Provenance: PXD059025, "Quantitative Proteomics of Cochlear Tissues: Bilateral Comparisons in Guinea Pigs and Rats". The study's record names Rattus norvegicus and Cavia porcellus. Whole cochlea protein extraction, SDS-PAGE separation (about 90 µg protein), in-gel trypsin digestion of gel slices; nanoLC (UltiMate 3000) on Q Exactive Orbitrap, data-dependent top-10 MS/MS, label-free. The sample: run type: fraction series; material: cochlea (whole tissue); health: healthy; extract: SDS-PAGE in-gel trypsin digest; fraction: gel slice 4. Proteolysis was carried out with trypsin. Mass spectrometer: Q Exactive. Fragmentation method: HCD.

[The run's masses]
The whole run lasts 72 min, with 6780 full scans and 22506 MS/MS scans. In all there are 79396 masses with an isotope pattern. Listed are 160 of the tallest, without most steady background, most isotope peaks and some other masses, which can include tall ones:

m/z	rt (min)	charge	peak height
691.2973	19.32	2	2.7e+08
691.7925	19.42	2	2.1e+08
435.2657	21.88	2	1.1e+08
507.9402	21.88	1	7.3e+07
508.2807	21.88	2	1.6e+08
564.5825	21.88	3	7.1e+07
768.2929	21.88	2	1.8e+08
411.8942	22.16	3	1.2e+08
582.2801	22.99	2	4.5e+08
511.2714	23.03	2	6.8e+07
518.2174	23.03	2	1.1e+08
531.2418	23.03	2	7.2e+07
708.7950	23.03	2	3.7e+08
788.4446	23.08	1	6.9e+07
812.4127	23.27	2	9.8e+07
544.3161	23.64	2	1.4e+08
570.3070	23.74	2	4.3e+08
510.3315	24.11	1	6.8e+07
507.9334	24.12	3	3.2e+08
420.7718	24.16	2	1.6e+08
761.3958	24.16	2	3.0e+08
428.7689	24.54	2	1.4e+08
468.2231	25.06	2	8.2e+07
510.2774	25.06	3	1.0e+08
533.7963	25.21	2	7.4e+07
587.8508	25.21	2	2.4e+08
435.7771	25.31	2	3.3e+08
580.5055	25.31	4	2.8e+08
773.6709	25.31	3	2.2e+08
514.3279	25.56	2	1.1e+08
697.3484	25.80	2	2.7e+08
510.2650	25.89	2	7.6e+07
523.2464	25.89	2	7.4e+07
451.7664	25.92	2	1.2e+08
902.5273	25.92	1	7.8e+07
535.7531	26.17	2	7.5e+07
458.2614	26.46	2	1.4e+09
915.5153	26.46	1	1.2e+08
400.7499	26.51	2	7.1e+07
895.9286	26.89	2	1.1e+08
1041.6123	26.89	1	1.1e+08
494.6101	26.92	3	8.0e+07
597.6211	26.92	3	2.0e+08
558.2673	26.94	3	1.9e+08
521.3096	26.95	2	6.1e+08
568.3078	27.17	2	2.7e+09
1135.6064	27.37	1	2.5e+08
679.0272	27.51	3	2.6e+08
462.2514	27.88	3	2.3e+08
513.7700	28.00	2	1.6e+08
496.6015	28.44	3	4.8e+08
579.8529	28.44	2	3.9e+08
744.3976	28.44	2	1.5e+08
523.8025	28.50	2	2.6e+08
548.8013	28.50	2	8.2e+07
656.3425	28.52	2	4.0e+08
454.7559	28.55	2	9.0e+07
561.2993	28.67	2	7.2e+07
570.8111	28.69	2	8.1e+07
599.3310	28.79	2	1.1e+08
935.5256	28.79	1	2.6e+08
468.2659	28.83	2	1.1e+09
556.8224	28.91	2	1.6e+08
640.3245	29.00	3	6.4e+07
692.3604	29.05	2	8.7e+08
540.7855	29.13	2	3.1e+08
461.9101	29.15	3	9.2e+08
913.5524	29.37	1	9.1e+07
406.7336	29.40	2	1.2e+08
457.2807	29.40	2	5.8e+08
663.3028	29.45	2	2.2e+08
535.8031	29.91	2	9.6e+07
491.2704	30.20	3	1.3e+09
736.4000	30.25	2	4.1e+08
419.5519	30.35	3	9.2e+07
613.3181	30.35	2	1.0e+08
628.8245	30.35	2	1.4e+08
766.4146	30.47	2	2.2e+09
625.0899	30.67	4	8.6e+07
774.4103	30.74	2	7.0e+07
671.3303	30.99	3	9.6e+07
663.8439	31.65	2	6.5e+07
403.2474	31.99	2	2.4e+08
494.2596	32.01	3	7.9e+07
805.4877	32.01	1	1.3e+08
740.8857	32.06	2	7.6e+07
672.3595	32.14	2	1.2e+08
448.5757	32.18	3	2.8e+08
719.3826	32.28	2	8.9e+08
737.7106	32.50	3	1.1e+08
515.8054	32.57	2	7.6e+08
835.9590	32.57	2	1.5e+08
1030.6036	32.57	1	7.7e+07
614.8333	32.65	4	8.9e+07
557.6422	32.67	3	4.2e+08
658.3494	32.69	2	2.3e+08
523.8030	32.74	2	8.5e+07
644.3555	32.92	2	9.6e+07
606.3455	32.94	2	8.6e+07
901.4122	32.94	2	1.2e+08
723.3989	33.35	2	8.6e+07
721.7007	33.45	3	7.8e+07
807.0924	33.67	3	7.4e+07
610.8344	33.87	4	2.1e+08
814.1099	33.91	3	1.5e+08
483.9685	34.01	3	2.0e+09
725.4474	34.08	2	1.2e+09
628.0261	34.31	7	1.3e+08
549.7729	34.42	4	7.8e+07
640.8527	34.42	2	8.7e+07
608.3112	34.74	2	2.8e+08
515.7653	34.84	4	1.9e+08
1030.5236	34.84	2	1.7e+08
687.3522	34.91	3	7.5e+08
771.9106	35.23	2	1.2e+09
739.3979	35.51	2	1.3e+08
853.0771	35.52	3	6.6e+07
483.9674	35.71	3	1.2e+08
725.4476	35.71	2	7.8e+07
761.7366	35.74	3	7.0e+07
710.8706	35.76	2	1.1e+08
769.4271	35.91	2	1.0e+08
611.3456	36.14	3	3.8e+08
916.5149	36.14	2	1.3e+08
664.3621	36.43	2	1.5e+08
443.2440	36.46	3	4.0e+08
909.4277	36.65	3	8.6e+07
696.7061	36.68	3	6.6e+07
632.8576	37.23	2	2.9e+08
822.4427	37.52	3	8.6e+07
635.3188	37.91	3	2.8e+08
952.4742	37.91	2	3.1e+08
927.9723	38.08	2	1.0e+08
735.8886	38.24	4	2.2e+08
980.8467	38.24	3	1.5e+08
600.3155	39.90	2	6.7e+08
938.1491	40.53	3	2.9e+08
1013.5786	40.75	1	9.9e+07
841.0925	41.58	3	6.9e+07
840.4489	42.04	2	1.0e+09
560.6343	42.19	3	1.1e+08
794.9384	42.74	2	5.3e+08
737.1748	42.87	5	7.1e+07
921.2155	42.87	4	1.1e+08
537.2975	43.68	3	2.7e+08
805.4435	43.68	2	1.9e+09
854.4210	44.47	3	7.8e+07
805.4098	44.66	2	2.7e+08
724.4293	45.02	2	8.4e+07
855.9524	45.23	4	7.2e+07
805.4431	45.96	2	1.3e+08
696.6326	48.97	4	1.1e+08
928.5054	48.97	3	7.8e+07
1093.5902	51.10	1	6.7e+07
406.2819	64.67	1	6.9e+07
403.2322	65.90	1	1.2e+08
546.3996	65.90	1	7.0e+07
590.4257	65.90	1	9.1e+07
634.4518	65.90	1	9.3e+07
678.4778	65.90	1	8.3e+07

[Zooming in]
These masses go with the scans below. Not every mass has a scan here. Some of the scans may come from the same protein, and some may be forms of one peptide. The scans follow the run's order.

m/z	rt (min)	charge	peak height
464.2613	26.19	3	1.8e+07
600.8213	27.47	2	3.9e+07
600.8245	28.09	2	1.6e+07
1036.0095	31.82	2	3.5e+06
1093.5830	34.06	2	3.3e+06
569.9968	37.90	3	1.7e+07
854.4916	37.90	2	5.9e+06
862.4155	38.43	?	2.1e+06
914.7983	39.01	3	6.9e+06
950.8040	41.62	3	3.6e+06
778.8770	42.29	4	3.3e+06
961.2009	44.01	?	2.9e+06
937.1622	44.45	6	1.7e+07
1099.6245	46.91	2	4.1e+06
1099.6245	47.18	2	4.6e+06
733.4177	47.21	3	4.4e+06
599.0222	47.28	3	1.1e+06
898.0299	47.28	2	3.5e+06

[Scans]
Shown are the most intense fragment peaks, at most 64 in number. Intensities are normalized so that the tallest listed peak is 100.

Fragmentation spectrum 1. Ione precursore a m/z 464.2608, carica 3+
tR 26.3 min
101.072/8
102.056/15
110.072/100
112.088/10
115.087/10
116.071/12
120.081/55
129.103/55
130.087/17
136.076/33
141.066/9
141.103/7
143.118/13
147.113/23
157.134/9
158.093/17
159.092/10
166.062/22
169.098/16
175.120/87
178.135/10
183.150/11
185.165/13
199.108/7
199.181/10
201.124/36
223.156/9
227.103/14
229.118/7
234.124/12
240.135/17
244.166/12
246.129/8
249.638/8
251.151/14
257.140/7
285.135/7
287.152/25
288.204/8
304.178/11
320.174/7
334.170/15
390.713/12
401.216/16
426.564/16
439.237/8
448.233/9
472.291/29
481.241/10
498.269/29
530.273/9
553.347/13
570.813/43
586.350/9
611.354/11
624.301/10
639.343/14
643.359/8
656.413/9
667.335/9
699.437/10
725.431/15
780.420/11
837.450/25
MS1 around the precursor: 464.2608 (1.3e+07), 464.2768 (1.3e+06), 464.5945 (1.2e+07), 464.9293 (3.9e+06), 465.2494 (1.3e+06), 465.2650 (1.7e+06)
What it could be: {"IHFRPELPPER": "99%"}
From: Amine oxidase (MAOA, H0UVA2)
Matched peaks:
110.07 → immonium H
175.12 → y1
120.08 → immonium F
570.81 → y9^2
498.27 → y4
837.45 → y7
158.09 → y1-NH3
401.22 → y3
426.56 → y10^3
102.06 → immonium E
639.34 → y10^2
251.15 → b2
227.10 → int PE
390.71 → b6^2
304.18 → int FR
611.35 → y5
780.42 → b6
112.09 → immonium R-NH3
481.24 → y4-NH3
530.27 → int FRPE
223.16 → a2
249.64 → y4^2
285.14 → int HF
199.11 → int PE-CO
257.14 → int HF-CO

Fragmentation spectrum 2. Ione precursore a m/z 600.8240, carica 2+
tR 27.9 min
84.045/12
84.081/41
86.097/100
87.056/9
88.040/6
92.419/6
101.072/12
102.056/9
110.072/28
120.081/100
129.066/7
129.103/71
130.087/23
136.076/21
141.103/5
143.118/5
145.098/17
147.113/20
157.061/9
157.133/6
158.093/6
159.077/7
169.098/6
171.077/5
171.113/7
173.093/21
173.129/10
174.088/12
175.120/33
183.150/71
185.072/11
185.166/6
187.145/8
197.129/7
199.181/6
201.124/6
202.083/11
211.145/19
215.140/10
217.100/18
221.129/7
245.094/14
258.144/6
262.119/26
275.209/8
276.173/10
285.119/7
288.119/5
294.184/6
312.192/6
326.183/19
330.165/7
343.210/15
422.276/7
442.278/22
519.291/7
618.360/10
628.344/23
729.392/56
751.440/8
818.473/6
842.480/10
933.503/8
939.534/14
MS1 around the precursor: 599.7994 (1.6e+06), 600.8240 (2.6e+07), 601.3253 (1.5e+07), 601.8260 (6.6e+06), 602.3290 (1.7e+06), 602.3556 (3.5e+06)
What it could be: {"FNPITGEVPAR": "99%"}
From: Hemopexin (HPX, H0VDI5)
Matched peaks:
86.10 → immonium L/I
120.08 → immonium F
183.15 → int PI-CO
729.39 → y7
175.12 → y1
262.12 → b2
628.34 → y6
442.28 → y4
211.15 → int PI
326.18 → y3-NH3
343.21 → y3
939.53 → y9
245.09 → b2-NH3
84.05 → immonium E-H2O
215.14 → int IT
842.48 → y8
102.06 → immonium E
87.06 → immonium N
187.15 → int IT-CO
159.08 → int TG
197.13 → int VP
158.09 → y1-NH3
294.18 → int PIT-H2O
169.10 → int PA
312.19 → int PIT
288.12 → int TGE
141.10 → int PA-CO

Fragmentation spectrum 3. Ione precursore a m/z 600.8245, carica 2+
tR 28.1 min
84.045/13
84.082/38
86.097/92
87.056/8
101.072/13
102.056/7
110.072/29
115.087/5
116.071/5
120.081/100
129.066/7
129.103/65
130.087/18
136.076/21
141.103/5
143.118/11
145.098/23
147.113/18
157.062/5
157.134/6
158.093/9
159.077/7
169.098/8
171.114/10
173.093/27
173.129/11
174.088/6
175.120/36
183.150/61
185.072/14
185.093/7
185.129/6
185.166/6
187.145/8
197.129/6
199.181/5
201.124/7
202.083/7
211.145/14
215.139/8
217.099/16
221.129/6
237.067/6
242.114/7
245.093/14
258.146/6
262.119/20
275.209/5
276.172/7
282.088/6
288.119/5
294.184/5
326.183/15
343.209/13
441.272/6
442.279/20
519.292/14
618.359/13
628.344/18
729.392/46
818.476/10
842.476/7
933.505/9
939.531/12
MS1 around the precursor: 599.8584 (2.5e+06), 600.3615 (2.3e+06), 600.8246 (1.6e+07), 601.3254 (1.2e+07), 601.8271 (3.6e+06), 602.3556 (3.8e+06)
The same precursor as scan 2 and at about the same time. Recurring here: scan 2's b2, y1, y3, y4, y6, y7, y8 and y9.
What it could be: {"FNPITGEVPAR": "99%"}
From: Hemopexin (HPX, H0VDI5)
Matched peaks:
120.08 → immonium F
86.10 → immonium L/I
729.39 → y7
175.12 → y1
262.12 → b2
442.28 → y4
628.34 → y6
326.18 → y3-NH3
245.09 → b2-NH3
84.05 → immonium E-H2O
343.21 → y3
939.53 → y9
158.09 → y1-NH3
87.06 → immonium N
842.48 → y8
102.06 → immonium E
288.12 → int TGE

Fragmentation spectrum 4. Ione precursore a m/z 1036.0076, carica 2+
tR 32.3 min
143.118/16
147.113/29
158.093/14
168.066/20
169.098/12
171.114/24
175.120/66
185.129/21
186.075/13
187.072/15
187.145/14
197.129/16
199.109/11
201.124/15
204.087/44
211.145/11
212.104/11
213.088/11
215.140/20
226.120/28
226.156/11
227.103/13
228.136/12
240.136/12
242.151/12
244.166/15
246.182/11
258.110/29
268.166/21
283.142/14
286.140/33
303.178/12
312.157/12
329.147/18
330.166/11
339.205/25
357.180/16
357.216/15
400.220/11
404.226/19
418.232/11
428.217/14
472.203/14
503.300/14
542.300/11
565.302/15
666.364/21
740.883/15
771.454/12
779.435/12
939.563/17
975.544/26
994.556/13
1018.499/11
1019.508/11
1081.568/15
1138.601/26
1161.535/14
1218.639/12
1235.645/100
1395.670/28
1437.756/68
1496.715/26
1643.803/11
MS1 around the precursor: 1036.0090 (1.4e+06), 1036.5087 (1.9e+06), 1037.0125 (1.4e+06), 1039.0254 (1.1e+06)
What it could be: {"AVDAAFTC[Carbamidomethyl]PGSSQLYVTAGR": "99%"}
From: Hemopexin (HPX, H0VDI5)
Matched peaks:
1235.65 → y12
175.12 → y1
286.14 → b3
258.11 → int DAA
1395.67 → y13
1138.60 → y11
1496.72 → y14
171.11 → b2
666.36 → y6
404.23 → y4
329.15 → int PGSS
357.18 → b4
143.12 → a2
1081.57 → y10
503.30 → y5
428.22 → b5
158.09 → y1-NH3
303.18 → y3
779.44 → y7
1643.80 → y15
400.22 → a5

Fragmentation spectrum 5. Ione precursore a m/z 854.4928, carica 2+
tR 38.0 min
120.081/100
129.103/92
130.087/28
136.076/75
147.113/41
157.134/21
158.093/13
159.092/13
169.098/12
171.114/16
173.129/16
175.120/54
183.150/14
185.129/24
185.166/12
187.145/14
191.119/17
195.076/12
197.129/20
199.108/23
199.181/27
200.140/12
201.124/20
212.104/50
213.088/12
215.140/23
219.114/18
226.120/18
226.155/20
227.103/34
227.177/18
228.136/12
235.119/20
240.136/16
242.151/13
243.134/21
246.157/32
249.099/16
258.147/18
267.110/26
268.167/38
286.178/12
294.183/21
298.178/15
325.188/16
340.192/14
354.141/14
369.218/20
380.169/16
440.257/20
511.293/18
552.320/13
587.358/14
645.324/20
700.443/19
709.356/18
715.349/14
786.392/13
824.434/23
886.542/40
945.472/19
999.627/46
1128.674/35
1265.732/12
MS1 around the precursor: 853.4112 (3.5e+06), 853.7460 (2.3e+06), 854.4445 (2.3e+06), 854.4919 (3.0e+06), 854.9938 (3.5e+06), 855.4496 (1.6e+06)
What it could be: {"LLSEHELSVLVLEAR": "99%"}
From: Amine oxidase (MAOA, H0UVA2)
Matched peaks:
175.12 → y1
999.63 → y9
886.54 → y8
1128.67 → y10
246.16 → y2
199.18 → a2
700.44 → y6
709.36 → b6
227.18 → b2
354.14 → int SEH
587.36 → y5
552.32 → b10-H2O^2
158.09 → y1-NH3
1265.73 → y11

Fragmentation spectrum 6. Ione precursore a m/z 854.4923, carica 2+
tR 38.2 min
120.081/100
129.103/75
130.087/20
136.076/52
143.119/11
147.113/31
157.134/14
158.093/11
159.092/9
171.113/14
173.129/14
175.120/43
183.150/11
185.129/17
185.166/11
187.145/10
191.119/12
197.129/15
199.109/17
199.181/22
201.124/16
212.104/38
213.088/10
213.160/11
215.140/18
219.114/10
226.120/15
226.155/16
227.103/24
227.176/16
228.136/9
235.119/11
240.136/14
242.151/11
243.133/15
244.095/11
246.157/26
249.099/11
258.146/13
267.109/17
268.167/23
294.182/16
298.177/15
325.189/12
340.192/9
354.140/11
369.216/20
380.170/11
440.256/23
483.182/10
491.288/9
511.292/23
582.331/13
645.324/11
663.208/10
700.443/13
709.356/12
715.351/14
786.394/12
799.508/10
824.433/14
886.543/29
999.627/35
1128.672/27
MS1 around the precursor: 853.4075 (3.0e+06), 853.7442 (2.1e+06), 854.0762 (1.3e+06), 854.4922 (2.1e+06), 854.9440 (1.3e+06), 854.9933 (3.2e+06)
Same precursor as scan 5 and at about the same time. Shared peaks include that scan's b2, b6, y1, y2, y6, y8, y9 and y10.
What it could be: {"LLSEHELSVLVLEAR": "99%"}
From: Amine oxidase (MAOA, H0UVA2)
Matched peaks:
175.12 → y1
999.63 → y9
886.54 → y8
1128.67 → y10
246.16 → y2
199.18 → a2
227.18 → b2
700.44 → y6
709.36 → b6
158.09 → y1-NH3
799.51 → y7

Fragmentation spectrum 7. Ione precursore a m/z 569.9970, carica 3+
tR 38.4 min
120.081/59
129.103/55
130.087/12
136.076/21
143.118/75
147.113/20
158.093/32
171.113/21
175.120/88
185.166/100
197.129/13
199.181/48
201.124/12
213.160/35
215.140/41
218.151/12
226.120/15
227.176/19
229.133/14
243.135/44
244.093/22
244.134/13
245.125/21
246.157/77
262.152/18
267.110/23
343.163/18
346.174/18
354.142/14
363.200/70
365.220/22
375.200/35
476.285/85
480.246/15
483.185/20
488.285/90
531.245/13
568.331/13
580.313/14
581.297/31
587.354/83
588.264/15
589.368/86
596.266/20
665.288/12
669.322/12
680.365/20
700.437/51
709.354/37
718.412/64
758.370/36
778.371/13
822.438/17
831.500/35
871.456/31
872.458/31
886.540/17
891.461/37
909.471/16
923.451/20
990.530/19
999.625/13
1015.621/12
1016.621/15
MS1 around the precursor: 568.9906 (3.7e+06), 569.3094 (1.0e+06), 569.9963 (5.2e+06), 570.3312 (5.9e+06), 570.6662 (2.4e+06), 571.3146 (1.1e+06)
The same neutral mass as scan 6, in a different charge state and at about the same time. Shared peaks include scan 6's b2, b6, y1, y2, y6, y8 and y9.
What it could be: {"LLSEHELSVLVLEAR": "99%"}
From: Amine oxidase (MAOA, H0UVA2)
Matched peaks:
488.29 → y4
175.12 → y1
587.35 → y5
246.16 → y2
700.44 → y6
199.18 → a2
709.35 → b6
891.46 → b8-H2O
375.20 → y3
158.09 → y1-NH3
483.19 → int SEHE
990.53 → b9-H2O
227.18 → b2
346.17 → b6-H2O^2
886.54 → y8
822.44 → b7
909.47 → b8
580.31 → b5
229.13 → y2-NH3
354.14 → int SEH
999.63 → y9

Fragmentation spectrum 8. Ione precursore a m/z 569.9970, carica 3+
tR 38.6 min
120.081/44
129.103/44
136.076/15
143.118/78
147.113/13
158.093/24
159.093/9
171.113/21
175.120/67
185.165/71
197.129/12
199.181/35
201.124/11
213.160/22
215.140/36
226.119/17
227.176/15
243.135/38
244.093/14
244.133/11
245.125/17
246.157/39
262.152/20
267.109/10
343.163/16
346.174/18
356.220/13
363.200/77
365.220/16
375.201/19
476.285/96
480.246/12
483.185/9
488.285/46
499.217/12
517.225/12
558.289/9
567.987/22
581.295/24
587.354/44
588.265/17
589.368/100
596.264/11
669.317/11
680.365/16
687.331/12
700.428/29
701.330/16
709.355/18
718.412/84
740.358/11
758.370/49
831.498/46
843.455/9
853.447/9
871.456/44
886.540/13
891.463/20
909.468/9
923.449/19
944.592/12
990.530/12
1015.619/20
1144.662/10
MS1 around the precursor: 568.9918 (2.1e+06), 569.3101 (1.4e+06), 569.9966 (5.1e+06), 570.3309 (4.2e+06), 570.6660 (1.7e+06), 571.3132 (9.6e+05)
The same precursor as scan 7 and at about the same time. Shared peaks include that scan's b6, b8, y1, y2, y3, y4, y5 and y8.
What it could be: {"LLSEHELSVLVLEAR": "99%"}
From: Amine oxidase (MAOA, H0UVA2)
Matched peaks:
175.12 → y1
488.29 → y4
587.35 → y5
246.16 → y2
199.18 → a2
158.09 → y1-NH3
891.46 → b8-H2O
375.20 → y3
709.36 → b6
346.17 → b6-H2O^2
227.18 → b2
886.54 → y8
990.53 → b9-H2O
483.19 → int SEHE
909.47 → b8

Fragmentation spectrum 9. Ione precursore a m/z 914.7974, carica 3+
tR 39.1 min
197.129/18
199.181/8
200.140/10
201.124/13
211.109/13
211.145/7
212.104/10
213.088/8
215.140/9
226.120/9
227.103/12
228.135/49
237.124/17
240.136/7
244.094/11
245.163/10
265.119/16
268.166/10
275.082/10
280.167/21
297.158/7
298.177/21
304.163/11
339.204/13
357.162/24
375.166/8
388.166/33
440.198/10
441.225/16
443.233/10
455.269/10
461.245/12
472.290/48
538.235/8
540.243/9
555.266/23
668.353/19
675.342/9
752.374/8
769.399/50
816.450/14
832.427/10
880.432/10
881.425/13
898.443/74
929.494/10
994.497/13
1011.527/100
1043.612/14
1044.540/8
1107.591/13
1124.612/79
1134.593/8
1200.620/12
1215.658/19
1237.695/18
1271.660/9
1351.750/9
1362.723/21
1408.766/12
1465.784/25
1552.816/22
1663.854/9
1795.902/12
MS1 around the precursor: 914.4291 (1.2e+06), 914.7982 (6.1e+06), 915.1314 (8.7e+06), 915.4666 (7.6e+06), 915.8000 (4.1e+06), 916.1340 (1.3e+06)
What it could be: {"LNC[Carbamidomethyl]PVTYVDQSGGNIIIETLNHER": "99%"}
From: Amine oxidase (MAOA, H0UVA2)
Matched peaks:
1011.53 → y8
1124.61 → y9
898.44 → y7
769.40 → y6
228.14 → b2
388.17 → b3
1465.78 → y13
357.16 → int C[Carbamidomethyl]PV
555.27 → y4
1552.82 → y14
298.18 → int PVT
280.17 → int PVT-H2O
668.35 → y5
197.13 → int PV
1237.70 → y10
237.12 → int TY-CO
441.23 → y3
265.12 → int TY
211.11 → b2-NH3
994.50 → y8-NH3
201.12 → int VT
1107.59 → y9-NH3
1795.90 → y16
461.25 → int PVTY
1408.77 → y12
304.16 → y2
244.09 → int DQ
880.43 → y7-H2O
200.14 → a2
832.43 → y15-NH3^2
275.08 → int NC[Carbamidomethyl]
675.34 → int PVTYVD
1663.85 → y15-NH3
1351.75 → y11
215.14 → int TL
538.24 → y4-NH3
752.37 → y6-NH3

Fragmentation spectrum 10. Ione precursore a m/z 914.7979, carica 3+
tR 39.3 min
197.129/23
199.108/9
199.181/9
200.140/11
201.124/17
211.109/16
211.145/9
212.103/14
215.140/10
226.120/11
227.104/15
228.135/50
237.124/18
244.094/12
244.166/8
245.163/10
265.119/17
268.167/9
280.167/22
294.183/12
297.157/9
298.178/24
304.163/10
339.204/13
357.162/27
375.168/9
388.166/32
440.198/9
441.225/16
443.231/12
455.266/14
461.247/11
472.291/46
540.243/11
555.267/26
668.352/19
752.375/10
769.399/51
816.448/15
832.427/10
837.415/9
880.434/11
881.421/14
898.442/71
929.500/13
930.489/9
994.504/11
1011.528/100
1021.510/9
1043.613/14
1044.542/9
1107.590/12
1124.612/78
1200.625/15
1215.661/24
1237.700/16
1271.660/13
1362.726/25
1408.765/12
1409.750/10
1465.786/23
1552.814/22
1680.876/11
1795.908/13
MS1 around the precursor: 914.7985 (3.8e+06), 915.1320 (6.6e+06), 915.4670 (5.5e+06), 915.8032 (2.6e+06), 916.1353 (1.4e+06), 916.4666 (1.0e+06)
The same precursor as scan 9 and at about the same time. Shared peaks include that scan's y7, y8, y9, y10, y12, y13, y14 and y16.
What it could be: {"LNC[Carbamidomethyl]PVTYVDQSGGNIIIETLNHER": "99%"}
From: Amine oxidase (MAOA, H0UVA2)
Matched peaks:
1011.53 → y8
1124.61 → y9
898.44 → y7
769.40 → y6
228.14 → b2
388.17 → b3
357.16 → int C[Carbamidomethyl]PV
555.27 → y4
298.18 → int PVT
1465.79 → y13
197.13 → int PV
280.17 → int PVT-H2O
1552.81 → y14
668.35 → y5
237.12 → int TY-CO
201.12 → int VT
265.12 → int TY
1237.70 → y10
211.11 → b2-NH3
441.23 → y3
881.42 → y7-NH3
1795.91 → y16
244.09 → int DQ
1107.59 → y9-NH3
1408.77 → y12
880.43 → y7-H2O
200.14 → a2
994.50 → y8-NH3
1680.88 → y15
832.43 → y15-NH3^2
215.14 → int TL
304.16 → y2
752.38 → y6-NH3

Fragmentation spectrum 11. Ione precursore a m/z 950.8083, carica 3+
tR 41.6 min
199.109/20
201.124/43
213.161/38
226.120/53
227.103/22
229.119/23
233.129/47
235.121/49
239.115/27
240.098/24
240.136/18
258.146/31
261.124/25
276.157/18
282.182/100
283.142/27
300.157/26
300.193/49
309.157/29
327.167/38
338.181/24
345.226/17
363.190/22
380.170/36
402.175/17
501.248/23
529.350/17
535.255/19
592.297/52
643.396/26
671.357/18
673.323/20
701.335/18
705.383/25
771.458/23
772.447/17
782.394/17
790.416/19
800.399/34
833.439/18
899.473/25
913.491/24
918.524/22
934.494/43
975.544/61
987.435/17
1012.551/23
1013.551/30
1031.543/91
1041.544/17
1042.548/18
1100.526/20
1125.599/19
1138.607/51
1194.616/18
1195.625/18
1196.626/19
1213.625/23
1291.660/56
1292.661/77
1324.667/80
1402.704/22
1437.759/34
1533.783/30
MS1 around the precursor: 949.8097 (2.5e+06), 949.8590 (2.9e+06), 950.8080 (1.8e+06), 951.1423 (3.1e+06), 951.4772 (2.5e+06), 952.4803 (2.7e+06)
What it could be: {"LGPQATWTELPWAHEDIDAALC[Carbamidomethyl]VEK": "60%"}
From: Hemopexin (HPX, H0VDI5), if the peptide is right
Matched peaks:
258.15 → y2-H2O
501.25 → y9-NH3^2
1196.63 → b11 2nd isotope
790.42 → y7
535.26 → y4
276.16 → y2
1195.63 → b11 isotope
1194.62 → b11

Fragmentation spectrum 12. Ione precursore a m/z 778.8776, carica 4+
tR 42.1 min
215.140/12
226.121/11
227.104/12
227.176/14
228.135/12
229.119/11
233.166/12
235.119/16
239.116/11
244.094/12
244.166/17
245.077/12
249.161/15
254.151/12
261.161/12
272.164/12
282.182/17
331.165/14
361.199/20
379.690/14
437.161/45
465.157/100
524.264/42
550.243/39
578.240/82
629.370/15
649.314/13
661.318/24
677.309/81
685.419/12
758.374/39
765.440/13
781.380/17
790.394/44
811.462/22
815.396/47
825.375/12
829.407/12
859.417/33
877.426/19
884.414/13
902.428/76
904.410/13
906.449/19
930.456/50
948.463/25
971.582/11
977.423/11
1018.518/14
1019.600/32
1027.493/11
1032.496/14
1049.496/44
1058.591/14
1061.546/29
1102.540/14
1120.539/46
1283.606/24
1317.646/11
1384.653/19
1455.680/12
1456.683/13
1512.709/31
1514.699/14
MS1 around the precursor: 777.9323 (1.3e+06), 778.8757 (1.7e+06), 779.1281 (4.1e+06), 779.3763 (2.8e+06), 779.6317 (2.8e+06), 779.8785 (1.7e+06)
What it could be: {"C[Pyro-carbamidomethyl]SPHLVLSALVSDTHGATYAFSGPHYWR": "70%"}
From: Hemopexin (HPX, H0VDI5), if the peptide is right
Matched peaks:
465.16 → b4
578.24 → b5
677.31 → b6
902.43 → y7
930.46 → b9-H2O
815.40 → y6
1120.54 → y9
437.16 → a4
790.39 → b7
1049.50 → y8
524.26 → y3
550.24 → a5
758.37 → y5
859.42 → b8-H2O
1512.71 → y13
1061.55 → b10
948.46 → b9
661.32 → y4
1283.61 → y10
361.20 → y2
906.45 → b18-H2O^2
877.43 → b8
1384.65 → y11
235.12 → int PH
1032.50 → b20^2
331.17 → y4^2
379.69 → y5^2
884.41 → y7-H2O
649.31 → a6
1456.68 → y12 isotope
1455.68 → y12
825.38 → y14^2
829.41 → b16^2
239.12 → int TH

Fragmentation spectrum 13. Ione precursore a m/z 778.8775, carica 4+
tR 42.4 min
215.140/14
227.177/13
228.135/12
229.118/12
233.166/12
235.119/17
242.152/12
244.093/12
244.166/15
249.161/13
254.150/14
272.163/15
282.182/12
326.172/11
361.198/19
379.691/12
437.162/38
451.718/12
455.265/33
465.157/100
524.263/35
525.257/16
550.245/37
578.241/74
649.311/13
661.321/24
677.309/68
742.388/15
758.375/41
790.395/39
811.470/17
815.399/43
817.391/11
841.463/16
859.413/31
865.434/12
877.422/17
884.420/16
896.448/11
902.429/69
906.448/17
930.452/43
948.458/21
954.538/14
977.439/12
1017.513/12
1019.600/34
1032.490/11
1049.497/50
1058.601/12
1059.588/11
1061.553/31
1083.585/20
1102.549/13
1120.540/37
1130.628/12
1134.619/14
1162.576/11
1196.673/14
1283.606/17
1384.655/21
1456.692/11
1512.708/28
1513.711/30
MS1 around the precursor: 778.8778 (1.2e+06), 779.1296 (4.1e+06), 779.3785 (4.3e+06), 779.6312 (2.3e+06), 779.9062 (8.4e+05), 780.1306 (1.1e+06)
What it could be: {"C[Pyro-carbamidomethyl]SPHLVLSALVSDTHGATYAFSGPHYWR": "70%"}
From: Hemopexin (HPX, H0VDI5), if the peptide is right
Matched peaks:
465.16 → b4
578.24 → b5
902.43 → y7
677.31 → b6
1049.50 → y8
815.40 → y6
930.45 → b9-H2O
758.38 → y5
790.40 → b7
437.16 → a4
550.25 → a5
1120.54 → y9
524.26 → y3
1061.55 → b10
859.41 → b8-H2O
1513.71 → y13 isotope
1512.71 → y13
661.32 → y4
948.46 → b9
1384.66 → y11
361.20 → y2
906.45 → b18-H2O^2
235.12 → int PH
877.42 → b8
1283.61 → y10
884.42 → y7-H2O
525.26 → y8^2
272.16 → int LSA
254.15 → int LSA-H2O
649.31 → a6
451.72 → y7^2
379.69 → y5^2
1032.49 → b20^2

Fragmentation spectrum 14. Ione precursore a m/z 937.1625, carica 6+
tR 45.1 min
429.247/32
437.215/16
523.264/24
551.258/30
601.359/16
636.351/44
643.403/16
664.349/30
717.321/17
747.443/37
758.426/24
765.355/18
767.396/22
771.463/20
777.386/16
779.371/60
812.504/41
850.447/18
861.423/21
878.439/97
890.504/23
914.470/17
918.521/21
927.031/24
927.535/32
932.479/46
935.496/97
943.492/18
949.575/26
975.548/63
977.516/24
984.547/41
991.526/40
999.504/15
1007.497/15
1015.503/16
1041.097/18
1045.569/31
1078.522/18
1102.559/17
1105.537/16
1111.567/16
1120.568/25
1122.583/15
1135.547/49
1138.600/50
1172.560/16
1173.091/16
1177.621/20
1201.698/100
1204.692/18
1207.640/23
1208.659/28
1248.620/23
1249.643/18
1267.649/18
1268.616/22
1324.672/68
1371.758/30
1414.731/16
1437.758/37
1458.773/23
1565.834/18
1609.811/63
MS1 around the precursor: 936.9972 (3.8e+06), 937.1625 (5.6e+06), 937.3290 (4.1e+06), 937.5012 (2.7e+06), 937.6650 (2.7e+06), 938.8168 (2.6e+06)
What it could be: no confident match
Part of the spectrum fits: LVQQNC[Carbamidomethyl]ELFDKLGEYGFQNALAVR/3 at m/z 938.14, with y8 918.52, y10 1138.60, y11 1267.65, y12 1324.67, y13 1437.76, y14 1565.83

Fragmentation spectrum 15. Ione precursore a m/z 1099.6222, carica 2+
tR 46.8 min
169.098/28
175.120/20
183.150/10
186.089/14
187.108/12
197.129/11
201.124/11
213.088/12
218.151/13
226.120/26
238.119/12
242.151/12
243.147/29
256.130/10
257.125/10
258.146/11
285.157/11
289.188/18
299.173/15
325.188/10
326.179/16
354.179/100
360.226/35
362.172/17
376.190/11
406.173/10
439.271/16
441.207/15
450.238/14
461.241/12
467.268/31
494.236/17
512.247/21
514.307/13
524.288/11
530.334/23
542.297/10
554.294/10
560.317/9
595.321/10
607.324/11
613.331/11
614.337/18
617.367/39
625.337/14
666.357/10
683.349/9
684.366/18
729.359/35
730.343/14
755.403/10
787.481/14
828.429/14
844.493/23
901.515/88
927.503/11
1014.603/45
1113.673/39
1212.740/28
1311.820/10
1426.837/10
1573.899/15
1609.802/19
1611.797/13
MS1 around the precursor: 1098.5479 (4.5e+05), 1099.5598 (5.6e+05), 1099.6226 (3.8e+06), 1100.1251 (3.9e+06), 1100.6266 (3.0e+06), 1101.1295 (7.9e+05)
What it could be: {"ASPAGQIFDVVVIGGGISGLAAAK": "99%"}
From: Amine oxidase (MAOA, H0UVA2)
Matched peaks:
354.18 → int PAGQ
901.52 → y11
1014.60 → y12
617.37 → y7
1113.67 → y13
360.23 → y4
467.27 → int PAGQI
169.10 → int PA
1212.74 → y14
226.12 → int PAG
844.49 → y10
530.33 → y6
512.25 → b6
614.34 → int PAGQIF
289.19 → y3
494.24 → b6-H2O
362.17 → int FDV
299.17 → int GQI
1573.90 → y17
186.09 → int GQ
787.48 → y9
625.34 → b7
218.15 → y2
242.15 → int QI
238.12 → b3-H2O
461.24 → int FDVV
201.12 → y2-NH3
607.32 → b7-H2O
376.19 → int IFD
258.15 → int GIS
285.16 → int IGGG
1311.82 → y15
1426.84 → y16
256.13 → b3
257.13 → int AGQ

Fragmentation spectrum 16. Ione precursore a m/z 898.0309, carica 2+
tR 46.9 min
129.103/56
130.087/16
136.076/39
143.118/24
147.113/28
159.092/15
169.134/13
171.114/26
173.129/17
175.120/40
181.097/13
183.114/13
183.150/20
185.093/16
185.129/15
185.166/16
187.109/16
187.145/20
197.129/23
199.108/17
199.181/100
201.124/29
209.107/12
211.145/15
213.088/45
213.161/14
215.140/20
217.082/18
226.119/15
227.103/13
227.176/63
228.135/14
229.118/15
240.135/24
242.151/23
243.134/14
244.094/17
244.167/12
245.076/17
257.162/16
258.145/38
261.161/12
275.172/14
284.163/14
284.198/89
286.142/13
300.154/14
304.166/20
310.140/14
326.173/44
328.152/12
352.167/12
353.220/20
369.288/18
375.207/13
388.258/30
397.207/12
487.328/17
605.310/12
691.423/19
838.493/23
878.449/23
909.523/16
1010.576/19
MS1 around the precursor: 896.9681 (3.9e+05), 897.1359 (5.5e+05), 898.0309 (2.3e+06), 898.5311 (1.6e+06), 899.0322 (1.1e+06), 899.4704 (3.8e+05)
What it could be: {"IIGISTSLTAFGFVLQK": "99%"}
From: Amine oxidase (MAOA, H0UVA2)
Matched peaks:
199.18 → a2
284.20 → b3
227.18 → b2
129.10 → y1-H2O
258.15 → y2-NH3
388.26 → y3
147.11 → y1
838.49 → y7
304.17 → int GFV
691.42 → y6
1010.58 → y9
487.33 → y4
257.16 → y2-H2O
130.09 → y1-NH3
909.52 → y8
275.17 → y2
352.17 → int FGF

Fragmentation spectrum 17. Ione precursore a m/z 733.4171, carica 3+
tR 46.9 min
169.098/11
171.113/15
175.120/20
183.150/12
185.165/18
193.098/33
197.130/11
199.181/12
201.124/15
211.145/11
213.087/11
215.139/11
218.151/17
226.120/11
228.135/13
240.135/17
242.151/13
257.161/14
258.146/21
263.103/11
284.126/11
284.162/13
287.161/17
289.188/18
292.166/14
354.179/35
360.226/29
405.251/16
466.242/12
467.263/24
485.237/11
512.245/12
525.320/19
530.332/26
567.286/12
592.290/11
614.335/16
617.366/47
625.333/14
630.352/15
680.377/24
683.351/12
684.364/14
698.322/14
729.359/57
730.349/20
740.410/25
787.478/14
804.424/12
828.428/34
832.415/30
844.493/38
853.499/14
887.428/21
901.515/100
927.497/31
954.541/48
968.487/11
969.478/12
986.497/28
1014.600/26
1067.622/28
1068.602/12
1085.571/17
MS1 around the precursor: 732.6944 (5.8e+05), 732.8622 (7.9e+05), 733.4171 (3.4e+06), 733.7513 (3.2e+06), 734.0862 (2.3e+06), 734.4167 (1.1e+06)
The same neutral mass as scan 15, in a different charge state and at about the same time. Recurring here: scan 15's y3, y4, y6, y7, y9, y10, y11 and y12.
What it could be: {"ASPAGQIFDVVVIGGGISGLAAAK": "99%"}
From: Amine oxidase (MAOA, H0UVA2)
Matched peaks:
901.52 → y11
617.37 → y7
844.49 → y10
354.18 → int PAGQ
360.23 → y4
986.50 → b10
530.33 → y6
1014.60 → y12
467.26 → int PAGQI
258.15 → int GIS
887.43 → b9
289.19 → y3
240.14 → int GIS-H2O
1085.57 → b11
218.15 → y2
614.34 → int PAGQIF
201.12 → y2-NH3
787.48 → y9
625.33 → b7
228.14 → a3
242.15 → int GLA
969.48 → b10-NH3
512.25 → b6
226.12 → int PAG
968.49 → b10-H2O

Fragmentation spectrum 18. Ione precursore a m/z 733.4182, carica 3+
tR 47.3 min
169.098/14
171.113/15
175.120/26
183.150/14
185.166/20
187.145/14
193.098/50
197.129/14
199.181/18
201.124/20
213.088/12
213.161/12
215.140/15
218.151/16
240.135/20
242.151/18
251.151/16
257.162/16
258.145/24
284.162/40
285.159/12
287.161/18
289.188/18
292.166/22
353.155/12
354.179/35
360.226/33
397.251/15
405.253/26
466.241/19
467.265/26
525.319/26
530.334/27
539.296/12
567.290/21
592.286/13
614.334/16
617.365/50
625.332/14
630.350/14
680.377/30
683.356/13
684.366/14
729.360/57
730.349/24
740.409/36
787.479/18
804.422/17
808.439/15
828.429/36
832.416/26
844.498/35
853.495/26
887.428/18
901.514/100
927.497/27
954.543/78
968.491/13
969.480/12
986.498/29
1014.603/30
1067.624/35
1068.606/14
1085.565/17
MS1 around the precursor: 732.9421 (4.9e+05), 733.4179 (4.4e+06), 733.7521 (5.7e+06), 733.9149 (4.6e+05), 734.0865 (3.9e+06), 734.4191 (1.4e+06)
Same neutral mass as scan 15, in a different charge state and at about the same time. Recurring here: that scan's y3, y4, y6, y7, y9, y10, y11 and y12.
What it could be: {"ASPAGQIFDVVVIGGGISGLAAAK": "99%"}
From: Amine oxidase (MAOA, H0UVA2)
Matched peaks:
901.51 → y11
617.37 → y7
844.50 → y10
354.18 → int PAGQ
360.23 → y4
1014.60 → y12
986.50 → b10
530.33 → y6
467.27 → int PAGQI
258.15 → int GIS
240.14 → int GIS-H2O
201.12 → y2-NH3
787.48 → y9
887.43 → b9
242.15 → int GLA
289.19 → y3
1085.57 → b11
218.15 → y2
614.33 → int PAGQIF
625.33 → b7
968.49 → b10-H2O
969.48 → b10-NH3
285.16 → int IGGG

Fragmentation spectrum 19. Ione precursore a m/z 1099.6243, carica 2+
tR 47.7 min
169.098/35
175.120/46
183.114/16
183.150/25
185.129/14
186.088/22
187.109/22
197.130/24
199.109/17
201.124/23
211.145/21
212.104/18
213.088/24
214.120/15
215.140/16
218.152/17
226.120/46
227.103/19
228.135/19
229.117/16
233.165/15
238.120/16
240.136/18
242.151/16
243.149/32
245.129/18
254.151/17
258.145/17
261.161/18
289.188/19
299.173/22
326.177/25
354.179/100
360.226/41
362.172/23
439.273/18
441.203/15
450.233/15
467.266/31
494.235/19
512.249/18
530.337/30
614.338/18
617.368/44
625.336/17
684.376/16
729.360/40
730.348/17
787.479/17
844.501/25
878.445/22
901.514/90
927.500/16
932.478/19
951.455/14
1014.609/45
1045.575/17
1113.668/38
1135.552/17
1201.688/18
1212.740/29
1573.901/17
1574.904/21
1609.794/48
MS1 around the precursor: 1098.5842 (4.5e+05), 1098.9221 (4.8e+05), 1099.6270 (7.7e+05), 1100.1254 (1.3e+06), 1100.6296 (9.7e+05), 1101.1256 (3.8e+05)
Same neutral mass as scan 18, at another charge and at about the same time. Shared peaks include that scan's y3, y4, y6, y7, y9, y10, y11 and y12.
What it could be: {"ASPAGQIFDVVVIGGGISGLAAAK": "99%"}
From: Amine oxidase (MAOA, H0UVA2)
Matched peaks:
354.18 → int PAGQ
901.51 → y11
226.12 → int PAG
1014.61 → y12
617.37 → y7
360.23 → y4
1113.67 → y13
467.27 → int PAGQI
530.34 → y6
1212.74 → y14
844.50 → y10
362.17 → int FDV
201.12 → y2-NH3
299.17 → int GQI
1574.90 → y17 isotope
289.19 → y3
494.24 → b6-H2O
228.14 → a3
240.14 → int GIS-H2O
512.25 → b6
614.34 → int PAGQIF
625.34 → b7
258.15 → int GIS
218.15 → y2
1573.90 → y17
787.48 → y9
238.12 → b3-H2O
242.15 → int GLA
214.12 → int AAA

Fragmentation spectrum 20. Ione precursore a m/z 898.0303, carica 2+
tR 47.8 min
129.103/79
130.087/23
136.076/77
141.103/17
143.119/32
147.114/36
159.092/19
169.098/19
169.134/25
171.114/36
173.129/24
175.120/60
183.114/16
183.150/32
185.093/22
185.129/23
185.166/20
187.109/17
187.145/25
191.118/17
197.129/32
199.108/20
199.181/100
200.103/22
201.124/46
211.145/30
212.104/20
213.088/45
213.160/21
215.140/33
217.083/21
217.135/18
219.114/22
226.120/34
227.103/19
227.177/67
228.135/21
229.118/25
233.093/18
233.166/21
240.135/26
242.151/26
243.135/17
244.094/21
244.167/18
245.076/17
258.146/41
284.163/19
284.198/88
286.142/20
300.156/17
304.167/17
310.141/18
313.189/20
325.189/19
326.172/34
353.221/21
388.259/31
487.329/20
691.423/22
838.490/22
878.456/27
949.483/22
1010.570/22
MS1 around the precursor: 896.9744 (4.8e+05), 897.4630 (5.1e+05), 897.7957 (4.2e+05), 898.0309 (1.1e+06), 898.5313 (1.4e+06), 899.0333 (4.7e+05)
Same precursor as scan 16. The peaks in common include scan 16's b2, b3, y1, y3, y4, y6, y7 and y9.
What it could be: {"IIGISTSLTAFGFVLQK": "99%"}
From: Amine oxidase (MAOA, H0UVA2)
Matched peaks:
199.18 → a2
284.20 → b3
129.10 → y1-H2O
227.18 → b2
258.15 → y2-NH3
147.11 → y1
388.26 → y3
130.09 → y1-NH3
1010.57 → y9
838.49 → y7
691.42 → y6
487.33 → y4
304.17 → int GFV

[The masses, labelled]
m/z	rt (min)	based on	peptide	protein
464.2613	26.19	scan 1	IHFRPELPPER	MAOA
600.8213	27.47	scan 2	FNPITGEVPAR	HPX
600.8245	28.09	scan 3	FNPITGEVPAR	HPX
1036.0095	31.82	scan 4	AVDAAFTC[Carbamidomethyl]PGSSQLYVTAGR	HPX
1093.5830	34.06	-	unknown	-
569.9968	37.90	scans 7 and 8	LLSEHELSVLVLEAR	MAOA
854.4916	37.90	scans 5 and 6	LLSEHELSVLVLEAR	MAOA
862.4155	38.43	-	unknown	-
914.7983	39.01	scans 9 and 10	LNC[Carbamidomethyl]PVTYVDQSGGNIIIETLNHER	MAOA
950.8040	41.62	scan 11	LGPQATWTELPWAHEDIDAALC[Carbamidomethyl]VEK (uncertain)	HPX, if the peptide is right
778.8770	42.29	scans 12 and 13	C[Pyro-carbamidomethyl]SPHLVLSALVSDTHGATYAFSGPHYWR (uncertain)	HPX, if the peptide is right
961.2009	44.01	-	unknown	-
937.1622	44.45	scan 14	unknown	-
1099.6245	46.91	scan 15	ASPAGQIFDVVVIGGGISGLAAAK	MAOA
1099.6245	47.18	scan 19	ASPAGQIFDVVVIGGGISGLAAAK	MAOA
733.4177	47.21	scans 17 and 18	ASPAGQIFDVVVIGGGISGLAAAK	MAOA
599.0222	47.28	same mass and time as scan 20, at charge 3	IIGISTSLTAFGFVLQK	MAOA
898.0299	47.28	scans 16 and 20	IIGISTSLTAFGFVLQK	MAOA

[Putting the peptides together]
- Scans 1, 5, 6, 7, 8, 9, 10, 15, 16, 17, 18, 19 and 20: 5 peptides of Amine oxidase (MAOA, H0UVA2). These scans cover residues 7-45, 174-197, 215-225 and 438-454 of its 461 residues.
- Scans 2, 3 and 4: 2 peptides of Hemopexin (HPX, H0VDI5). These scans cover residues 209-219 and 357-376 of its 435 residues. Scans 11, 12 and 13 may belong here too.